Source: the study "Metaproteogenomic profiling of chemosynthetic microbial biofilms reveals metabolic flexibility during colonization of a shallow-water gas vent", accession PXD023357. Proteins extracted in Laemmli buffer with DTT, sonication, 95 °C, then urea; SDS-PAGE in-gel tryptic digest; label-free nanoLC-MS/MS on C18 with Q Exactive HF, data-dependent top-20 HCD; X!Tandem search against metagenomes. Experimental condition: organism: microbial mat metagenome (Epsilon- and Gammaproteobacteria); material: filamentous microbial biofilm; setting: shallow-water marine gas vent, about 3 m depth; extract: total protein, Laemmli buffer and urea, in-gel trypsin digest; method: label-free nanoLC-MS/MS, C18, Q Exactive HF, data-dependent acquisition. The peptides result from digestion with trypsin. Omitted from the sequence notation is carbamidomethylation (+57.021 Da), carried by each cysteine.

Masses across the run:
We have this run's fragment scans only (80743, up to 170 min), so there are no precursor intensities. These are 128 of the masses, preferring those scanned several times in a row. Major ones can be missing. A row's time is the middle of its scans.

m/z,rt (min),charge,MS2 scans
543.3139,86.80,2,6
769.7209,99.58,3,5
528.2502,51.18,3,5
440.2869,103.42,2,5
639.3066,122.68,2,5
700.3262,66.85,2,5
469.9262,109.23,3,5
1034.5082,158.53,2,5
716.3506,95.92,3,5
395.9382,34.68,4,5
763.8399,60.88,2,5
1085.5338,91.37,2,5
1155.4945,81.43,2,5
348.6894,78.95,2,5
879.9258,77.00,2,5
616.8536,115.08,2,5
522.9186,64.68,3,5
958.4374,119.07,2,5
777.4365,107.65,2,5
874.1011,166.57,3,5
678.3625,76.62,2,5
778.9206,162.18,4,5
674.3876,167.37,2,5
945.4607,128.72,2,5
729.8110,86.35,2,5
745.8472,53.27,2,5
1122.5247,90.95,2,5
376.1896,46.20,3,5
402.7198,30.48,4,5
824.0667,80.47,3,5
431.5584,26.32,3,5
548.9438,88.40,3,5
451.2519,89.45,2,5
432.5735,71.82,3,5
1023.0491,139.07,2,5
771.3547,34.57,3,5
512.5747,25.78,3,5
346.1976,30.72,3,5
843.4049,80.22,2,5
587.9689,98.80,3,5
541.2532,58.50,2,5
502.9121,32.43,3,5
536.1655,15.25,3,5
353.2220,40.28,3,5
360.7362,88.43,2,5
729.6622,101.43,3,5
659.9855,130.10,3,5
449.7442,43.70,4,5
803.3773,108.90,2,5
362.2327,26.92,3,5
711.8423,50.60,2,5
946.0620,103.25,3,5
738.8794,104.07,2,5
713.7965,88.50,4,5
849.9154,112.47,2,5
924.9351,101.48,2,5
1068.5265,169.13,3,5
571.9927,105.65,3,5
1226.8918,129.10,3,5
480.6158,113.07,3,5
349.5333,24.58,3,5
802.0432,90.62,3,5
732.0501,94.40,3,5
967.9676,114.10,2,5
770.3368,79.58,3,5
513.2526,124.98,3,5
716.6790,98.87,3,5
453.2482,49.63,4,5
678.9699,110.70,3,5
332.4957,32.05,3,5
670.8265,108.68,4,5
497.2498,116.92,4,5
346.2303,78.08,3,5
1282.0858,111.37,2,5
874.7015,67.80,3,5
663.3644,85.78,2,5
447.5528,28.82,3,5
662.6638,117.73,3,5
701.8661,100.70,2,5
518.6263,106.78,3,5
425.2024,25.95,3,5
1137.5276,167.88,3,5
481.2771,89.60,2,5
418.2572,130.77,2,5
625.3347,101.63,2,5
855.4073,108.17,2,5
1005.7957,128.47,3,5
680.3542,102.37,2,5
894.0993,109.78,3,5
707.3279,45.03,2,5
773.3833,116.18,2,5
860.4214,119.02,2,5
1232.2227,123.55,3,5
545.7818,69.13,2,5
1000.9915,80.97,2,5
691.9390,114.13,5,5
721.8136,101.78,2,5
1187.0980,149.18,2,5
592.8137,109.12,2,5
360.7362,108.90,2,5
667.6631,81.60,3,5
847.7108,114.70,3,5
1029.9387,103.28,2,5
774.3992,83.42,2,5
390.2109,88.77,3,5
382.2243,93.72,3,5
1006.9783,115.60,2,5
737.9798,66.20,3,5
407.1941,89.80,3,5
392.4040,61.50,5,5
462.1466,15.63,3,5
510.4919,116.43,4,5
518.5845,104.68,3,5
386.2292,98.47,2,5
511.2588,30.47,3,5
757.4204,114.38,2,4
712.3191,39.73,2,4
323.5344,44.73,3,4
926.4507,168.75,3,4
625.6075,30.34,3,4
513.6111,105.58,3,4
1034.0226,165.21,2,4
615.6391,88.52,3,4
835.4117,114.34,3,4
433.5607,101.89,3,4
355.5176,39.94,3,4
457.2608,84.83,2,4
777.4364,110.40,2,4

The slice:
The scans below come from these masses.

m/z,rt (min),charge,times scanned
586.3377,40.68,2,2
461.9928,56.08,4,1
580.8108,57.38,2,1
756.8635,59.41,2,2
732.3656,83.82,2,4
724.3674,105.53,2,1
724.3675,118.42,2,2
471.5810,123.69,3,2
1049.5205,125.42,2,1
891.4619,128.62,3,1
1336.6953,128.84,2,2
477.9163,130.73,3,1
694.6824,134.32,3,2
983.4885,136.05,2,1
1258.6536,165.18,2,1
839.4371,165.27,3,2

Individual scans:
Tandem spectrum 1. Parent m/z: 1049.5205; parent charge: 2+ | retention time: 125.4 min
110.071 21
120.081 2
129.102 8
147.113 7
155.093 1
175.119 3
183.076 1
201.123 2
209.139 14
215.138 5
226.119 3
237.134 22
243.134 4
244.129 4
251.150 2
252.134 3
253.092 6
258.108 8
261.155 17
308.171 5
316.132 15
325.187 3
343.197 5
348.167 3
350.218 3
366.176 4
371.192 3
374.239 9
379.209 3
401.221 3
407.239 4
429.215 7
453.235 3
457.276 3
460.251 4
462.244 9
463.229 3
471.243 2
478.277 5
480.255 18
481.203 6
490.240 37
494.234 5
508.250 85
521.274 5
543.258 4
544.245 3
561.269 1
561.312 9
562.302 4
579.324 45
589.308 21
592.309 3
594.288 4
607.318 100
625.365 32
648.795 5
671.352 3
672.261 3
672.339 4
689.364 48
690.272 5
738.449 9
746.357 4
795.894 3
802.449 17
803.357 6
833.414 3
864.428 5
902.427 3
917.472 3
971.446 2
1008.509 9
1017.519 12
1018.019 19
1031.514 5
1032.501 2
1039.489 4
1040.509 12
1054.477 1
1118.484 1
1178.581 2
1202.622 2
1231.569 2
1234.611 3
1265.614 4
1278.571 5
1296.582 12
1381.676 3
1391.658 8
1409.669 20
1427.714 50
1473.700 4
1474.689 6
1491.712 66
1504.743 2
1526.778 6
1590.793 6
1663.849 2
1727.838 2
Sequences that fit: unidentified

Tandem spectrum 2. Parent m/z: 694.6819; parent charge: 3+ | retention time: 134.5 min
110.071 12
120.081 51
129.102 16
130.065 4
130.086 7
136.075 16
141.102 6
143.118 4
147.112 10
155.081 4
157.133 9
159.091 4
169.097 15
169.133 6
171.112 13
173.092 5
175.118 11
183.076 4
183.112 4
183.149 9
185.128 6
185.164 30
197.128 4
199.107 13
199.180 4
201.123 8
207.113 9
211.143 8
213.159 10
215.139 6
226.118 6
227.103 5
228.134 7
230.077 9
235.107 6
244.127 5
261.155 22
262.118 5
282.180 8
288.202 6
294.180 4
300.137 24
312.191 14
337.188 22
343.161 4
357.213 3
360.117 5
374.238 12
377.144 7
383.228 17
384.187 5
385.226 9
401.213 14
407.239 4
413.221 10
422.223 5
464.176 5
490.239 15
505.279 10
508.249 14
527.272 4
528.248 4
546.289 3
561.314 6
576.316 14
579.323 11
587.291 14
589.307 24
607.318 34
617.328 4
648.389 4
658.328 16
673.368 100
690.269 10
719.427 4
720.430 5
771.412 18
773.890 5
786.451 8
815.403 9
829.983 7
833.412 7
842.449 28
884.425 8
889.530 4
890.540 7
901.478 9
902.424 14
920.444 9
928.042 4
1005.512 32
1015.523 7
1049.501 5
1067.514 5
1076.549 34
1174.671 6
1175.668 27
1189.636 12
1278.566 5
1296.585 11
Sequences that fit: not identified

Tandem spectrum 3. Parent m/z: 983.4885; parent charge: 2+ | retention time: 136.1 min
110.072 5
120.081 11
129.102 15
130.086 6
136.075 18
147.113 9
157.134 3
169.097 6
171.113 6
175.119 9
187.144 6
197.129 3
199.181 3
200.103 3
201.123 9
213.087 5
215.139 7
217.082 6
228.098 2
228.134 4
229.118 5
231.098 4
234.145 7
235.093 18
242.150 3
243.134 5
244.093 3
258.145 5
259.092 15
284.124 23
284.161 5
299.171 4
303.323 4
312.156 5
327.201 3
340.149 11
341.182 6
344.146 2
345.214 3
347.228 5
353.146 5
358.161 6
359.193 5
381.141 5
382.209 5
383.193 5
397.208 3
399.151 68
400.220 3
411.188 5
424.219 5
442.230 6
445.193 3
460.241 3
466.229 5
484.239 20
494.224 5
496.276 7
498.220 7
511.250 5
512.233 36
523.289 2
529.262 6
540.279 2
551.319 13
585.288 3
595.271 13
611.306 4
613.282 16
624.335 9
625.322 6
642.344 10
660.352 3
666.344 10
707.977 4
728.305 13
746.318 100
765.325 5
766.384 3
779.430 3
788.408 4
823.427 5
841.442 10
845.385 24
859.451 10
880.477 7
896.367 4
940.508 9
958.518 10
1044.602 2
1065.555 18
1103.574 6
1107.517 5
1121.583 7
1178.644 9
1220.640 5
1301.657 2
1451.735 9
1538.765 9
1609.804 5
Sequences that fit:
1. TGSITSIQAVYVPADDLTD - 99%
Fragment matches: 235.093 -> y2+, 746.318 -> y7+, 845.385 -> y8+, 1107.517 -> y10+, 359.193 -> b4+, 460.241 -> b5+, 660.352 -> b7+, 788.408 -> b8+, 859.451 -> b9+, 958.518 -> b10+, 1121.583 -> b11+, 1220.640 -> b12+, 217.082 -> y2-H2O+, 445.193 -> y4-H2O+, 728.305 -> y7-H2O+, 228.098 -> b3-H2O+, 341.182 -> b4-H2O+, 442.230 -> b5-H2O+, 529.262 -> b6-H2O+, 642.344 -> b7-H2O+, 841.442 -> b9-H2O+, 940.508 -> b10-H2O+, 1103.574 -> b11-H2O+, 258.145 -> internal-GSI, 284.124 -> internal-PAD, 299.171 -> internal-QAV, 344.146 -> internal-DDL, 383.193 -> internal-VPAD, 399.151 -> internal-PADD, 400.220 -> internal-SIQA, 512.233 -> internal-PADDL, 613.282 -> internal-PADDLT, 136.075 -> imm(Y)

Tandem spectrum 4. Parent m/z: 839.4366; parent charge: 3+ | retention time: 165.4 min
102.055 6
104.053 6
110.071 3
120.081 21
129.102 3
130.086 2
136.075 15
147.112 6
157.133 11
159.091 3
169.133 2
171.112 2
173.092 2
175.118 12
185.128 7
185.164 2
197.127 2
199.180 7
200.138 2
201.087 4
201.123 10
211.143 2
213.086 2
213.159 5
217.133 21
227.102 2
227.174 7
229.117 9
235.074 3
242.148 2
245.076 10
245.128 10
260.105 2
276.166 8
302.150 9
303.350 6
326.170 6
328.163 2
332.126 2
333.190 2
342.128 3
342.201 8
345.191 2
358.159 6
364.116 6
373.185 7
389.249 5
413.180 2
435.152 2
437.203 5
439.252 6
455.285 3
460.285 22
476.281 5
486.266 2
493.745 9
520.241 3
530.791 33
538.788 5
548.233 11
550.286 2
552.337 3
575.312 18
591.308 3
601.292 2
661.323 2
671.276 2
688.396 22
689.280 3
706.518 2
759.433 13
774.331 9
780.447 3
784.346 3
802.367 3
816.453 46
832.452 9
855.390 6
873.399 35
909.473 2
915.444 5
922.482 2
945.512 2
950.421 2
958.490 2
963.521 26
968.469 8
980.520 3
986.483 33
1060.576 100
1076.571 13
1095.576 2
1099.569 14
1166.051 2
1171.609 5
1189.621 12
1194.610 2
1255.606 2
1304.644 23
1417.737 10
Sequences that fit:
1. ALAM[Dioxidation]EPEVLLLDEPFGALDALTR - 85%
Fragment matches: 175.118 -> y1+, 276.166 -> y2+, 389.249 -> y3+, 460.285 -> y4+, 575.312 -> y5+, 688.396 -> y6+, 759.433 -> y7+, 816.453 -> y8+, 963.521 -> y9+, 1060.576 -> y10+, 530.791 -> y10++, 1189.621 -> y11+, 1304.644 -> y12+, 1417.737 -> y13+, 185.128 -> b2+, 548.233 -> b5+, 774.331 -> b7+, 873.399 -> b8+, 986.483 -> b9+, 1099.569 -> b10+, 945.512 -> y9-H2O+, 1171.609 -> y11-H2O+, 855.390 -> b8-H2O+, 968.469 -> b9-H2O+, 157.133 -> a2+, 520.241 -> a5+, 958.490 -> a9+, 185.164 -> internal-VL-CO, 199.180 -> internal-LL-CO, 201.123 -> internal-EV-CO, 213.159 -> internal-VL, 217.133 -> internal-PF-CO, 227.102 -> internal-EP, 227.174 -> internal-LL, 229.117 -> internal-EV, 235.074 -> internal-AM[Dioxidation], 242.148 -> internal-GAL, 245.076 -> internal-DE, 245.128 -> internal-PF, 302.150 -> internal-PFG, 326.170 -> internal-PEV, 342.128 -> internal-DEP, 342.201 -> internal-EVL, 358.159 -> internal-LDE, 364.116 -> internal-AM[Dioxidation]E, 373.185 -> internal-PFGA, 439.252 -> internal-PEVL, 455.285 -> internal-EVLL, 486.266 -> internal-PFGAL, 552.337 -> internal-PEVLL, 601.292 -> internal-PFGALD, 102.055 -> imm(E), 104.053 -> imm(M), 120.081 -> imm(F)

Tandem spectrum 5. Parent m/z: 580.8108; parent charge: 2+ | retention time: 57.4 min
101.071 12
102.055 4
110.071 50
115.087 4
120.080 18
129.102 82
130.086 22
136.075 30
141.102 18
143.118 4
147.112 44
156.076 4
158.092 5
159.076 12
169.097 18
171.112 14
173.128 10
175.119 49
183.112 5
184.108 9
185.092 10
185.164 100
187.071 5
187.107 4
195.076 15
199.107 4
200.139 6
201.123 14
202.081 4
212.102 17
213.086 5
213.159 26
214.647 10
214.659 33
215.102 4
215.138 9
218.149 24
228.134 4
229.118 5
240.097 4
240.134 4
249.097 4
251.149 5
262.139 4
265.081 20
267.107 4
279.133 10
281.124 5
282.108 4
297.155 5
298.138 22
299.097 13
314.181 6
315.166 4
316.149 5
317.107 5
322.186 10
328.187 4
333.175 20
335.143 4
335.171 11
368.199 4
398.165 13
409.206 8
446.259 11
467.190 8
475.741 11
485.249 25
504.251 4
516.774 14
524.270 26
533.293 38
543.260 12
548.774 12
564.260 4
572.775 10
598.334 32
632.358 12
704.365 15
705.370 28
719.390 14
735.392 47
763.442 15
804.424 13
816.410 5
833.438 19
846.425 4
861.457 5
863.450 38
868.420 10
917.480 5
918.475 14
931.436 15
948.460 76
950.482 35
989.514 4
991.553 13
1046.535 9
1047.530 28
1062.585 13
Sequences that fit:
1. IVDNSVSLDAK - 99%
Fragment matches: 147.112 -> y1+, 218.149 -> y2+, 333.175 -> y3+, 446.259 -> y4+, 533.293 -> y5+, 632.358 -> y6+, 719.390 -> y7+, 833.438 -> y8+, 948.460 -> y9+, 1047.530 -> y10+, 524.270 -> y10++, 213.159 -> b2+, 328.187 -> b3+, 129.102 -> y1-H2O+, 130.086 -> y1-NH3+, 200.139 -> y2-H2O+, 201.123 -> y2-NH3+, 315.166 -> y3-H2O+, 316.149 -> y3-NH3+, 816.410 -> y8-NH3+, 931.436 -> y9-NH3+, 185.164 -> a2+, 299.097 -> internal-DNS-H2O, 317.107 -> internal-DNS

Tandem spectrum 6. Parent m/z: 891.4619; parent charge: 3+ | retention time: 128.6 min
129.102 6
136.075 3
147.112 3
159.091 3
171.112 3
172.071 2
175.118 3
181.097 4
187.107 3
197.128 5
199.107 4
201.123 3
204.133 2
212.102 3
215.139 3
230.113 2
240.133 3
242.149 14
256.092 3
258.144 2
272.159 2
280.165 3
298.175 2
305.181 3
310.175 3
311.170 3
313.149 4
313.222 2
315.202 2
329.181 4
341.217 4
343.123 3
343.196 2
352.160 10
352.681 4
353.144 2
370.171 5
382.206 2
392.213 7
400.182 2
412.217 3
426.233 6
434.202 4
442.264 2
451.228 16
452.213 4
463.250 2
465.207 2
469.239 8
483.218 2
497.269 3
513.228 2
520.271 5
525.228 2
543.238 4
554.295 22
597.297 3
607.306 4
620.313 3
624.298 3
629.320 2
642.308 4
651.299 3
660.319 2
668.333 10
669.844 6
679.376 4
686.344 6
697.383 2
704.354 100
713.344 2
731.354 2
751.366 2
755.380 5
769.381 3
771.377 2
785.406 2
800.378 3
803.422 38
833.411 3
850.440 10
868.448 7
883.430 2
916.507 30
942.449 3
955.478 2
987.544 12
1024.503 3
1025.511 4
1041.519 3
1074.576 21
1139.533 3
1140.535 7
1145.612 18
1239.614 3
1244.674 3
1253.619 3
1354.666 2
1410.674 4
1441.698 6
Sequences that fit:
1. GNPTVQATVSLSDGTVASAIVPSGASTGK - 99%
Fragment matches: 147.112 -> y1+, 204.133 -> y2+, 305.181 -> y3+, 392.213 -> y4+, 463.250 -> y5+, 520.271 -> y6+, 607.306 -> y7+, 704.354 -> y8+, 352.681 -> y8++, 803.422 -> y9+, 916.507 -> y10+, 987.544 -> y11+, 1074.576 -> y12+, 1145.612 -> y13+, 1244.674 -> y14+, 172.071 -> b2+, 370.171 -> b4+, 469.239 -> b5+, 597.297 -> b6+, 668.333 -> b7+, 769.381 -> b8+, 868.448 -> b9+, 955.478 -> b10+, 129.102 -> y1-H2O+, 187.107 -> y2-NH3+, 686.344 -> y8-H2O+, 785.406 -> y9-H2O+, 352.160 -> b4-H2O+, 353.144 -> b4-NH3+, 451.228 -> b5-H2O+, 452.213 -> b5-NH3+, 751.366 -> b8-H2O+, 850.440 -> b9-H2O+, 1410.674 -> b15-H2O+, 171.112 -> internal-VA, 181.097 -> internal-PT-H2O, 197.128 -> internal-VP, 199.107 -> internal-PT, 201.123 -> internal-TV, 212.102 -> internal-NP, 230.113 -> internal-ASA, 240.133 -> internal-GTV-H2O, 258.144 -> internal-GTV, 272.159 -> internal-ATV, 280.165 -> internal-PTV-H2O, 298.175 -> internal-PTV, 311.170 -> internal-TVQ-H2O, 313.149 -> internal-NPT, 329.181 -> internal-TVQ, 343.196 -> internal-ASAI, 400.182 -> internal-PSGAS, 412.217 -> internal-NPTV, 426.233 -> internal-PTVQ, 497.269 -> internal-PTVQA

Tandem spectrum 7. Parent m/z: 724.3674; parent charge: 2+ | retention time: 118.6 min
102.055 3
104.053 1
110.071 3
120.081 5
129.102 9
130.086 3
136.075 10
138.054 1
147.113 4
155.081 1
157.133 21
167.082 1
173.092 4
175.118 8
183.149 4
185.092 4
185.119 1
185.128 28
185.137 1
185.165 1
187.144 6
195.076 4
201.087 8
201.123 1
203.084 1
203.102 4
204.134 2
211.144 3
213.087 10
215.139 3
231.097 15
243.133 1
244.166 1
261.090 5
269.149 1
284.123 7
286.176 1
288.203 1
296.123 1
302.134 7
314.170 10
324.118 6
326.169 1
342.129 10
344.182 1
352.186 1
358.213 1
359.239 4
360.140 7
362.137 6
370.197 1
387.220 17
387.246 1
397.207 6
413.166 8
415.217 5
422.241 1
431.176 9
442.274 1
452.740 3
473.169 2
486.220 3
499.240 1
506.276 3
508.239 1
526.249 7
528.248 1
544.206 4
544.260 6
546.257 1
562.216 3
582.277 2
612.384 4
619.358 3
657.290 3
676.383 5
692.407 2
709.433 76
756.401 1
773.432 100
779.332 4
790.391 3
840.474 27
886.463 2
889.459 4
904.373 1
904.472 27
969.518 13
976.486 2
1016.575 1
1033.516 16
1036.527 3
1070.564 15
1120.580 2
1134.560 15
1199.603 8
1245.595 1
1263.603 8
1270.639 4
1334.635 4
Sequences that fit:
1. IAETEMPGLM[Oxidation]ALR - 50%
2. IAETEMPGLM[Oxidation]AIR - 50%
Leucine and isoleucine cannot be told apart here.
Fragment matches for the leading candidate: 175.118 -> y1+, 288.203 -> y2+, 359.239 -> y3+, 506.276 -> y4+, 619.358 -> y5+, 676.383 -> y6+, 773.432 -> y7+, 387.220 -> y7++, 904.472 -> y8+, 452.740 -> y8++, 1033.516 -> y9+, 1134.560 -> y10+, 1263.603 -> y11+, 1334.635 -> y12+, 185.128 -> b2+, 314.170 -> b3+, 415.217 -> b4+, 544.260 -> b5+, 442.274 -> y4-CH4SO+, 612.384 -> y6-CH4SO+, 709.433 -> y7-CH4SO+, 756.401 -> y7-NH3+, 840.474 -> y8-CH4SO+, 969.518 -> y9-CH4SO+, 1070.564 -> y10-CH4SO+, 1199.603 -> y11-CH4SO+, 1245.595 -> y11-H2O+, 1270.639 -> y12-CH4SO+, 397.207 -> b4-H2O+, 526.249 -> b5-H2O+, 657.290 -> b6-H2O+, 157.133 -> a2+, 286.176 -> a3+, 155.081 -> internal-PG, 173.092 -> internal-AE-CO, 201.087 -> internal-AE, 203.102 -> internal-ET-CO, 213.087 -> internal-ET-H2O, 231.097 -> internal-ET, 261.090 -> internal-EM, 284.123 -> internal-AET-H2O, 302.134 -> internal-AET, 342.129 -> internal-ETE-H2O, 360.140 -> internal-ETE, 362.137 -> internal-TEM, 431.176 -> internal-AETE, 102.055 -> imm(E), 104.053 -> imm(M)

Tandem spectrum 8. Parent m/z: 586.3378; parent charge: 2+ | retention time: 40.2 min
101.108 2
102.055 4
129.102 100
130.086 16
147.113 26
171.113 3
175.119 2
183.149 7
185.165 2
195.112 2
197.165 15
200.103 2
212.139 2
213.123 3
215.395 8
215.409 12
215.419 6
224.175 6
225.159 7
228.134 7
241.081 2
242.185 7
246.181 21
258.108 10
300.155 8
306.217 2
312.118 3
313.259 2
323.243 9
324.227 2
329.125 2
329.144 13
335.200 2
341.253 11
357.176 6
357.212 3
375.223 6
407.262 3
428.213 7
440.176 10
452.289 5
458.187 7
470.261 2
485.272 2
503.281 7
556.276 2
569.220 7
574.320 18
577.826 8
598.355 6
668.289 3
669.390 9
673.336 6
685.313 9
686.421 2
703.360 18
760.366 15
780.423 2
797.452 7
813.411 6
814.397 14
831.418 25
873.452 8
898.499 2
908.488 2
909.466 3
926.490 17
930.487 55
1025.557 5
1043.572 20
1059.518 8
Sequences that fit:
1. KLVQEAQEVK - 99%
Fragment matches: 147.113 -> y1+, 246.181 -> y2+, 375.223 -> y3+, 503.281 -> y4+, 574.320 -> y5+, 703.360 -> y6+, 831.418 -> y7+, 930.487 -> y8+, 1043.572 -> y9+, 242.185 -> b2+, 341.253 -> b3+, 598.355 -> b5+, 669.390 -> b6+, 335.200 -> b6++, 797.452 -> b7+, 926.490 -> b8+, 1025.557 -> b9+, 129.102 -> y1-H2O+, 130.086 -> y1-NH3+, 357.212 -> y3-H2O+, 485.272 -> y4-H2O+, 813.411 -> y7-H2O+, 814.397 -> y7-NH3+, 224.175 -> b2-H2O+, 225.159 -> b2-NH3+, 323.243 -> b3-H2O+, 324.227 -> b3-NH3+, 452.289 -> b4-NH3+, 780.423 -> b7-NH3+, 908.488 -> b8-H2O+, 909.466 -> b8-NH3+, 101.108 -> a1+, 313.259 -> a3+, 898.499 -> a8+, 577.826 -> parent-NH3++, 200.103 -> internal-AQ, 228.134 -> internal-VQ, 258.108 -> internal-QE, 329.144 -> internal-QEA, 357.176 -> internal-VQE, 428.213 -> internal-VQEA, 458.187 -> internal-EAQE, 470.261 -> internal-LVQE, 102.055 -> imm(E)

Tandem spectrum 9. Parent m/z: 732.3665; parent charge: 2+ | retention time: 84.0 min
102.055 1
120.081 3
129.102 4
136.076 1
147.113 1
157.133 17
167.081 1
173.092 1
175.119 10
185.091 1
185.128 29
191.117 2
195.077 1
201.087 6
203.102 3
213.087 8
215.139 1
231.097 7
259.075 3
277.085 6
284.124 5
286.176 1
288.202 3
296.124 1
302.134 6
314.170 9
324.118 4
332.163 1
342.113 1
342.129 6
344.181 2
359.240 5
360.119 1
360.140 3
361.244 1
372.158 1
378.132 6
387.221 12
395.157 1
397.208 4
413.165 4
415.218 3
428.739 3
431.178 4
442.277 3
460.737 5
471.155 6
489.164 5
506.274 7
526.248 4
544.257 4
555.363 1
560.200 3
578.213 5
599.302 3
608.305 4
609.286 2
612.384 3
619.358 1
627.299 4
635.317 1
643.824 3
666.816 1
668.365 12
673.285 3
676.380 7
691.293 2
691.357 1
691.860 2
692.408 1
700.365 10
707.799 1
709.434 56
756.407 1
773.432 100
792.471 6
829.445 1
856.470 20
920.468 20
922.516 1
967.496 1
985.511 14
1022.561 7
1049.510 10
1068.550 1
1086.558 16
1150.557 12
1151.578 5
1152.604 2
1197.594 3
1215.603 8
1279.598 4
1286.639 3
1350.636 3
Sequences that fit:
1. IAETEM[Oxidation]PGLM[Oxidation]ALR - 50%
2. IAETEM[Oxidation]PGLM[Oxidation]AIR - 50%
Leucine and isoleucine cannot be told apart here.
Fragment matches for the leading candidate: 175.119 -> y1+, 288.202 -> y2+, 359.240 -> y3+, 506.274 -> y4+, 619.358 -> y5+, 676.380 -> y6+, 773.432 -> y7+, 387.221 -> y7++, 920.468 -> y8+, 460.737 -> y8++, 1049.510 -> y9+, 1150.557 -> y10+, 1279.598 -> y11+, 1350.636 -> y12+, 185.128 -> b2+, 314.170 -> b3+, 415.218 -> b4+, 544.257 -> b5+, 691.293 -> b6+, 442.277 -> y4-CH4SO+, 555.363 -> y5-CH4SO+, 612.384 -> y6-CH4SO+, 709.434 -> y7-CH4SO+, 756.407 -> y7-NH3+, 856.470 -> y8-CH4SO+, 428.739 -> y8-CH4SO++, 985.511 -> y9-CH4SO+, 1086.558 -> y10-CH4SO+, 1215.603 -> y11-CH4SO+, 1286.639 -> y12-CH4SO+, 666.816 -> y12-H2O++, 397.208 -> b4-H2O+, 526.248 -> b5-H2O+, 627.299 -> b6-CH4SO+, 673.285 -> b6-H2O+, 157.133 -> a2+, 286.176 -> a3+, 700.365 -> parent-CH4SO++, 173.092 -> internal-AE-CO, 201.087 -> internal-AE, 203.102 -> internal-ET-CO, 213.087 -> internal-ET-H2O, 231.097 -> internal-ET, 259.075 -> internal-EM[Oxidation]-H2O, 277.085 -> internal-EM[Oxidation], 284.124 -> internal-AET-H2O, 302.134 -> internal-AET, 332.163 -> internal-LM[Oxidation]A, 342.129 -> internal-ETE-H2O, 360.119 -> internal-TEM[Oxidation]-H2O, 360.140 -> internal-ETE, 378.132 -> internal-TEM[Oxidation], 431.178 -> internal-AETE, 102.055 -> imm(E)

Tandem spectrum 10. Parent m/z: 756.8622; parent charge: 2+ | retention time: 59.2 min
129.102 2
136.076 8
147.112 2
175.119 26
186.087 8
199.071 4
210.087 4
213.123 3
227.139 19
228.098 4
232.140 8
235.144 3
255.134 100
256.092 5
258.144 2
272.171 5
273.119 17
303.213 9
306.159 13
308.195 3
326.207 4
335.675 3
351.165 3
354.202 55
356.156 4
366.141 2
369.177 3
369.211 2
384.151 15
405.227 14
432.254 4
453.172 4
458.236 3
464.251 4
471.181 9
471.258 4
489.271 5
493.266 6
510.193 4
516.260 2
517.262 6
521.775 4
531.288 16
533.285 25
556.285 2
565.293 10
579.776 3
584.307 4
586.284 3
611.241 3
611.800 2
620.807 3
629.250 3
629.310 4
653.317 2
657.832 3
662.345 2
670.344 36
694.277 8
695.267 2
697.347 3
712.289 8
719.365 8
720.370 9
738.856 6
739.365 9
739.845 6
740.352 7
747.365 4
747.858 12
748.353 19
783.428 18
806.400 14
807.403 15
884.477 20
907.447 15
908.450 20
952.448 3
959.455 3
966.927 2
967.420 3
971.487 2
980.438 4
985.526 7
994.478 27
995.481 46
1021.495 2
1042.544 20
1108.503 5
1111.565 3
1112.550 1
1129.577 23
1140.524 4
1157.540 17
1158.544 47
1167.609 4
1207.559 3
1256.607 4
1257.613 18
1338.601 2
Sequences that fit: not identified

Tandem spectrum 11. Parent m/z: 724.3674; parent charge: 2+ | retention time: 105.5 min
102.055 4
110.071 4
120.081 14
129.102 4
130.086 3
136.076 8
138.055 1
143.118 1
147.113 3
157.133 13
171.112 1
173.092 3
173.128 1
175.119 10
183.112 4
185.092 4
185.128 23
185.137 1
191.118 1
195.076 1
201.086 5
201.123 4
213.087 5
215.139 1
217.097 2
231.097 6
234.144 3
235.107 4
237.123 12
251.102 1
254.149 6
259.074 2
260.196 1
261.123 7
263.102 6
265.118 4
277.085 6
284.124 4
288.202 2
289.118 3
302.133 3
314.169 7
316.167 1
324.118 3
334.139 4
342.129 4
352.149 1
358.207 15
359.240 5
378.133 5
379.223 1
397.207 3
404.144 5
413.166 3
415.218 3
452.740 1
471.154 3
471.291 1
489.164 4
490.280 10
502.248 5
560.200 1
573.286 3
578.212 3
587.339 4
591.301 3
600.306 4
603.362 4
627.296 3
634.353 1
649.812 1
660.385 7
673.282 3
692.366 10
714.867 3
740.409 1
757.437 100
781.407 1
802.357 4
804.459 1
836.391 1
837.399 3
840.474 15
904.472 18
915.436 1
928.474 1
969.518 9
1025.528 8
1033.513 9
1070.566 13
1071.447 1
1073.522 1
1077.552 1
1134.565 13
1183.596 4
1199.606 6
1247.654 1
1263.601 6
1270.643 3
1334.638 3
Sequences that fit:
1. IAETEM[Oxidation]PGLMALR - 50%
2. IAETEM[Oxidation]PGLMAIR - 50%
Leucine and isoleucine cannot be told apart here.
Fragment matches for the leading candidate: 175.119 -> y1+, 288.202 -> y2+, 359.240 -> y3+, 490.280 -> y4+, 603.362 -> y5+, 660.385 -> y6+, 757.437 -> y7+, 379.223 -> y7++, 904.472 -> y8+, 452.740 -> y8++, 1033.513 -> y9+, 1134.565 -> y10+, 1263.601 -> y11+, 1334.638 -> y12+, 185.128 -> b2+, 314.169 -> b3+, 415.218 -> b4+, 740.409 -> y7-NH3+, 840.474 -> y8-CH4SO+, 969.518 -> y9-CH4SO+, 1070.566 -> y10-CH4SO+, 1199.606 -> y11-CH4SO+, 1270.643 -> y12-CH4SO+, 397.207 -> b4-H2O+, 627.296 -> b6-CH4SO+, 673.282 -> b6-H2O+, 157.133 -> a2+, 692.366 -> parent-CH4SO++, 143.118 -> internal-GL-CO, 171.112 -> internal-GL, 173.092 -> internal-AE-CO, 201.086 -> internal-AE, 213.087 -> internal-ET-H2O, 231.097 -> internal-ET, 259.074 -> internal-EM[Oxidation]-H2O, 277.085 -> internal-EM[Oxidation], 284.124 -> internal-AET-H2O, 302.133 -> internal-AET, 316.167 -> internal-LMA, 378.133 -> internal-TEM[Oxidation], 102.055 -> imm(E)
Probable second peptide in the scan: VTAVDSAGLYIPGGK (2+, m/z 724.39): 147.113 -> y1+, 201.123 -> b2+, 358.207 -> y4+, 471.291 -> y5+, 573.286 -> b6+, 634.353 -> y6+, 804.459 -> y8+, 1077.552 -> y11+, 1247.654 -> y13+

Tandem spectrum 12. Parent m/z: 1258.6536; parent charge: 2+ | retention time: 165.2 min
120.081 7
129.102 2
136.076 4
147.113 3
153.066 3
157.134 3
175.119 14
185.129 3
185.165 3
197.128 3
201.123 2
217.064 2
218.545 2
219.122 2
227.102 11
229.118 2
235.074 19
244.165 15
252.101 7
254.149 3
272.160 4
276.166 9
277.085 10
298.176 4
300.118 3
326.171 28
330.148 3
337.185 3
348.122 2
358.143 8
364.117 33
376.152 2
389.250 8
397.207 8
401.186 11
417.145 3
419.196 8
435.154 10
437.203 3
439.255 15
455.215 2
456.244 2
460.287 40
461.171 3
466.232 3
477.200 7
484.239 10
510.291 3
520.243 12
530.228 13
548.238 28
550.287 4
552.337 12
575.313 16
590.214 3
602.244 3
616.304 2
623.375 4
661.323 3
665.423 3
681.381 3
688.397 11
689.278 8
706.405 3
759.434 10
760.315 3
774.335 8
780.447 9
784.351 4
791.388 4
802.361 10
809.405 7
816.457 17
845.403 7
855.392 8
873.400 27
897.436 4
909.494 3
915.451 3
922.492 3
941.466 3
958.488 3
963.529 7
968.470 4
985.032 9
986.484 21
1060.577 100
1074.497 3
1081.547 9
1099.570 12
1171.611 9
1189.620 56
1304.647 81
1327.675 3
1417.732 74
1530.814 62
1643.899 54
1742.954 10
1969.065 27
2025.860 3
Same neutral mass as scan 4, in a different charge state and at about the same time. Shared peaks include that scan's y6+, y7+, y8+, y9+, y10+, y11+, y12+ and y13+.
Sequences that fit:
1. ALAM[Dioxidation]EPEVLLLDEPFGALDALTR - 90%
Fragment matches: 175.119 -> y1+, 276.166 -> y2+, 389.250 -> y3+, 460.287 -> y4+, 575.313 -> y5+, 688.397 -> y6+, 759.434 -> y7+, 816.457 -> y8+, 963.529 -> y9+, 1060.577 -> y10+, 1189.620 -> y11+, 1304.647 -> y12+, 1417.732 -> y13+, 1530.814 -> y14+, 1643.899 -> y15+, 1742.954 -> y16+, 1969.065 -> y18+, 985.032 -> y18++, 185.129 -> b2+, 419.196 -> b4+, 548.238 -> b5+, 774.335 -> b7+, 873.400 -> b8+, 986.484 -> b9+, 1099.570 -> b10+, 1327.675 -> b12+, 1171.611 -> y11-H2O+, 401.186 -> b4-H2O+, 530.228 -> b5-H2O+, 855.392 -> b8-H2O+, 968.470 -> b9-H2O+, 157.134 -> a2+, 520.243 -> a5+, 845.403 -> a8+, 958.488 -> a9+, 201.123 -> internal-EV-CO, 227.102 -> internal-EP, 229.118 -> internal-EV, 235.074 -> internal-AM[Dioxidation], 326.171 -> internal-PEV, 364.117 -> internal-AM[Dioxidation]E, 439.255 -> internal-PEVL, 455.215 -> internal-EPEV, 461.171 -> internal-AM[Dioxidation]EP, 477.200 -> internal-LAM[Dioxidation]E, 552.337 -> internal-PEVLL, 665.423 -> internal-PEVLLL, 120.081 -> imm(F)

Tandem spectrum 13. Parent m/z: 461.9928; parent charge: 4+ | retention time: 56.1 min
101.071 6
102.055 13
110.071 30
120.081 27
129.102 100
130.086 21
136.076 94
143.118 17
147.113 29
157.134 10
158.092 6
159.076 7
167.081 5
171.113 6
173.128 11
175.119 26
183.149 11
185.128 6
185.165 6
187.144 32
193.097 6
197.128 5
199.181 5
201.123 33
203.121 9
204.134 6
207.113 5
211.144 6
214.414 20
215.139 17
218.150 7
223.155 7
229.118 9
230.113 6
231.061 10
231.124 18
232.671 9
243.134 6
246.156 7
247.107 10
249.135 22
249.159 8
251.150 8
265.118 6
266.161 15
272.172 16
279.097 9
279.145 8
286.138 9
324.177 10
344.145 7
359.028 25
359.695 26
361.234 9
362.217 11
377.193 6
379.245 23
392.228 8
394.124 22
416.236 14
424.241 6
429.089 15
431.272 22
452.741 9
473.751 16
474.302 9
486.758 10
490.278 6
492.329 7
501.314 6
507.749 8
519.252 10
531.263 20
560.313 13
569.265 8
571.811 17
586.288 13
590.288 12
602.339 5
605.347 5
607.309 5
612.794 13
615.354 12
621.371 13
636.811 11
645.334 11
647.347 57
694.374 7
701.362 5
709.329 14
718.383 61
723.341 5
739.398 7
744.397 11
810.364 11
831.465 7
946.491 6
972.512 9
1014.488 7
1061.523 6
Sequences that fit:
1. K[Methyl]HVLEYDDIASEQRK - 40%
Fragment matches: 147.113 -> y1+, 431.272 -> y3+, 560.313 -> y4+, 647.347 -> y5+, 324.177 -> y5++, 718.383 -> y6+, 359.695 -> y6++, 831.465 -> y7+, 416.236 -> y7++, 946.491 -> y8+, 473.751 -> y8++, 1061.523 -> y9+, 531.263 -> y9++, 612.794 -> y10++, 379.245 -> b3+, 492.329 -> b4+, 621.371 -> b5+, 1014.488 -> b8+, 507.749 -> b8++, 129.102 -> y1-H2O+, 130.086 -> y1-NH3+, 701.362 -> y6-NH3+, 361.234 -> b3-H2O+, 362.217 -> b3-NH3+, 344.145 -> internal-DDI, 394.124 -> internal-YDD, 101.071 -> imm(Q), 102.055 -> imm(E), 110.071 -> imm(H), 136.076 -> imm(Y)

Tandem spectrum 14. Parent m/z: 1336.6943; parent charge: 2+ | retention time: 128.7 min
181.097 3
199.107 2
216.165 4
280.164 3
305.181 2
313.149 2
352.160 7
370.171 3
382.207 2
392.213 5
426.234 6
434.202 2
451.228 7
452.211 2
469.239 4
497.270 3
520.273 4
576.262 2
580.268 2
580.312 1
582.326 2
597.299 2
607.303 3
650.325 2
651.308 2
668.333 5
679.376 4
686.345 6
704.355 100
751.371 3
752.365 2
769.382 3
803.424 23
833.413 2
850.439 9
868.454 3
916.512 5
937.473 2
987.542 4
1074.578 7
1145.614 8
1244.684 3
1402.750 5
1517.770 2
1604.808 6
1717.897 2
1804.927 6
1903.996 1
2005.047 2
Same neutral mass as scan 6, in a different charge state and at about the same time. The peaks in common include scan 6's y7+, y8+, y9+, y10+, y11+, y12+, y13+ and y14+.
Sequences that fit:
1. GNPTVQATVSLSDGTVASAIVPSGASTGK - 99%
Fragment matches: 305.181 -> y3+, 392.213 -> y4+, 520.273 -> y6+, 607.303 -> y7+, 704.355 -> y8+, 803.424 -> y9+, 916.512 -> y10+, 987.542 -> y11+, 1074.578 -> y12+, 1145.614 -> y13+, 1244.684 -> y14+, 1402.750 -> y16+, 1517.770 -> y17+, 1604.808 -> y18+, 1717.897 -> y19+, 1804.927 -> y20+, 1903.996 -> y21+, 2005.047 -> y22+, 370.171 -> b4+, 469.239 -> b5+, 597.299 -> b6+, 668.333 -> b7+, 769.382 -> b8+, 868.454 -> b9+, 686.345 -> y8-H2O+, 352.160 -> b4-H2O+, 451.228 -> b5-H2O+, 452.211 -> b5-NH3+, 580.268 -> b6-NH3+, 650.325 -> b7-H2O+, 651.308 -> b7-NH3+, 751.371 -> b8-H2O+, 850.439 -> b9-H2O+, 937.473 -> b10-H2O+, 181.097 -> internal-PT-H2O, 199.107 -> internal-PT, 313.149 -> internal-NPT, 426.234 -> internal-PTVQ, 497.270 -> internal-PTVQA

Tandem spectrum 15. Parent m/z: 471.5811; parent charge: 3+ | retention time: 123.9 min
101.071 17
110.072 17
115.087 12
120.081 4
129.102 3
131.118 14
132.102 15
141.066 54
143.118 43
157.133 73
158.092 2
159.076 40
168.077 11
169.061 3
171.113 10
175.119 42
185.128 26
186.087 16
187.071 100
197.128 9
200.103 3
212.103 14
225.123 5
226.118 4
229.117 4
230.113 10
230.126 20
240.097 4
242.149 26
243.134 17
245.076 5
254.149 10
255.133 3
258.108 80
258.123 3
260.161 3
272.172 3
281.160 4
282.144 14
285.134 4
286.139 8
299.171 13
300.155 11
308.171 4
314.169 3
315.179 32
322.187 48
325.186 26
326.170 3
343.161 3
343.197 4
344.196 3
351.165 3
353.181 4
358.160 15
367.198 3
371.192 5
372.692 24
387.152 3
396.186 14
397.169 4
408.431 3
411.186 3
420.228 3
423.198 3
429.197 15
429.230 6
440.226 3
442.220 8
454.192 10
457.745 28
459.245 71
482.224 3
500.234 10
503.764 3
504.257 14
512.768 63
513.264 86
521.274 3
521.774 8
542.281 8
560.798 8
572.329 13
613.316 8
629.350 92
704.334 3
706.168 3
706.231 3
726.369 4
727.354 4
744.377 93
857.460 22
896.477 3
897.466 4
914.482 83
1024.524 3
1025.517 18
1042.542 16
Sequences that fit:
1. ADALQGLDGLHFR - 99%
Fragment matches: 175.119 -> y1+, 322.187 -> y2+, 459.245 -> y3+, 230.126 -> y3++, 572.329 -> y4+, 629.350 -> y5+, 315.179 -> y5++, 744.377 -> y6+, 372.692 -> y6++, 857.460 -> y7+, 429.230 -> y7++, 914.482 -> y8+, 457.745 -> y8++, 1042.542 -> y9+, 521.774 -> y9++, 187.071 -> b2+, 258.108 -> b3+, 371.192 -> b4+, 158.092 -> y1-NH3+, 442.220 -> y3-NH3+, 726.369 -> y6-H2O+, 727.354 -> y6-NH3+, 420.228 -> y7-H2O++, 896.477 -> y8-H2O+, 1024.524 -> y9-H2O+, 1025.517 -> y9-NH3+, 512.768 -> y9-H2O++, 513.264 -> y9-NH3++, 169.061 -> b2-H2O+, 240.097 -> b3-H2O+, 353.181 -> b4-H2O+, 482.224 -> b5-NH3+, 159.076 -> a2+, 230.113 -> a3+, 343.197 -> a4+, 143.118 -> internal-GL-CO, 157.133 -> internal-AL-CO, 171.113 -> internal-GL, 185.128 -> internal-AL, 186.087 -> internal-QG, 229.117 -> internal-LD, 242.149 -> internal-LQ, 285.134 -> internal-HF, 286.139 -> internal-GLD, 299.171 -> internal-LQG, 300.155 -> internal-DAL, 308.171 -> internal-GLH, 343.161 -> internal-GLDG, 423.198 -> internal-DGLH, 101.071 -> imm(Q), 110.072 -> imm(H), 120.081 -> imm(F)

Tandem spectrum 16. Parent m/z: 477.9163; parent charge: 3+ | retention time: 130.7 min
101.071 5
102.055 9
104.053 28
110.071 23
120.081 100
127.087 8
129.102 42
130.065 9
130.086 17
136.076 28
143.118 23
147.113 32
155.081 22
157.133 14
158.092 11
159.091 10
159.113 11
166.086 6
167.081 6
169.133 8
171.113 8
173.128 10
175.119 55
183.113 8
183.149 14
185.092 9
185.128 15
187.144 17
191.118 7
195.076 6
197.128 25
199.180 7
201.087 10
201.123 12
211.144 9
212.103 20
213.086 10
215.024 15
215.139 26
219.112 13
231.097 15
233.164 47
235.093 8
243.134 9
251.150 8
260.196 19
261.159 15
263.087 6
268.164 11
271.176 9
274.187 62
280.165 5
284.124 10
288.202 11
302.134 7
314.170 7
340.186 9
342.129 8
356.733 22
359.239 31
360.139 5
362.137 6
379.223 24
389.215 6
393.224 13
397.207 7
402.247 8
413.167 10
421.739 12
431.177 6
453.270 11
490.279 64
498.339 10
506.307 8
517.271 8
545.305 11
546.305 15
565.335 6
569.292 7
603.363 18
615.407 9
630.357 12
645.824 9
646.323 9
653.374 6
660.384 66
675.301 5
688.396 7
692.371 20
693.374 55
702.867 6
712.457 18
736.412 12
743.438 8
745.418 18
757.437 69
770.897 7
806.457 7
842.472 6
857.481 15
Sequences that fit:
1. IAETEMPGLMALR - 50%
2. IAETEMPGLMAIR - 50%
Leucine and isoleucine cannot be told apart here.
Fragment matches for the leading candidate: 175.119 -> y1+, 288.202 -> y2+, 359.239 -> y3+, 490.279 -> y4+, 603.363 -> y5+, 660.384 -> y6+, 757.437 -> y7+, 379.223 -> y7++, 185.128 -> b2+, 314.170 -> b3+, 675.301 -> b6+, 158.092 -> y1-NH3+, 271.176 -> y2-NH3+, 397.207 -> b4-H2O+, 157.133 -> a2+, 268.164 -> internal-PGL, 284.124 -> internal-AET-H2O, 302.134 -> internal-AET, 342.129 -> internal-ETE-H2O, 360.139 -> internal-ETE, 362.137 -> internal-TEM, 431.177 -> internal-AETE, 102.055 -> imm(E), 104.053 -> imm(M)

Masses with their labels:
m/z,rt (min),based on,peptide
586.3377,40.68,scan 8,KLVQEAQEVK
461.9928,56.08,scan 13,K[Methyl]HVLEYDDIASEQRK (only a guess)
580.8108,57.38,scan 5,IVDNSVSLDAK
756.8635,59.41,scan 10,unknown
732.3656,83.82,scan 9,IAETEM[Oxidation]PGLM[Oxidation]ALR (I or L uncertain)
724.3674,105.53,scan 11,IAETEM[Oxidation]PGLMALR (I or L uncertain)
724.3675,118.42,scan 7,IAETEMPGLM[Oxidation]ALR (I or L uncertain)
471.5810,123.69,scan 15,ADALQGLDGLHFR
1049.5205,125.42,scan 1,unknown
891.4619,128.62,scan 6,GNPTVQATVSLSDGTVASAIVPSGASTGK
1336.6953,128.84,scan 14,GNPTVQATVSLSDGTVASAIVPSGASTGK
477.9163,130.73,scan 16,IAETEMPGLMALR (I or L uncertain)
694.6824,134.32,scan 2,unknown
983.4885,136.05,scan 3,TGSITSIQAVYVPADDLTD
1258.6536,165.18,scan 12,ALAM[Dioxidation]EPEVLLLDEPFGALDALTR
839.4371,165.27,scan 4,ALAM[Dioxidation]EPEVLLLDEPFGALDALTR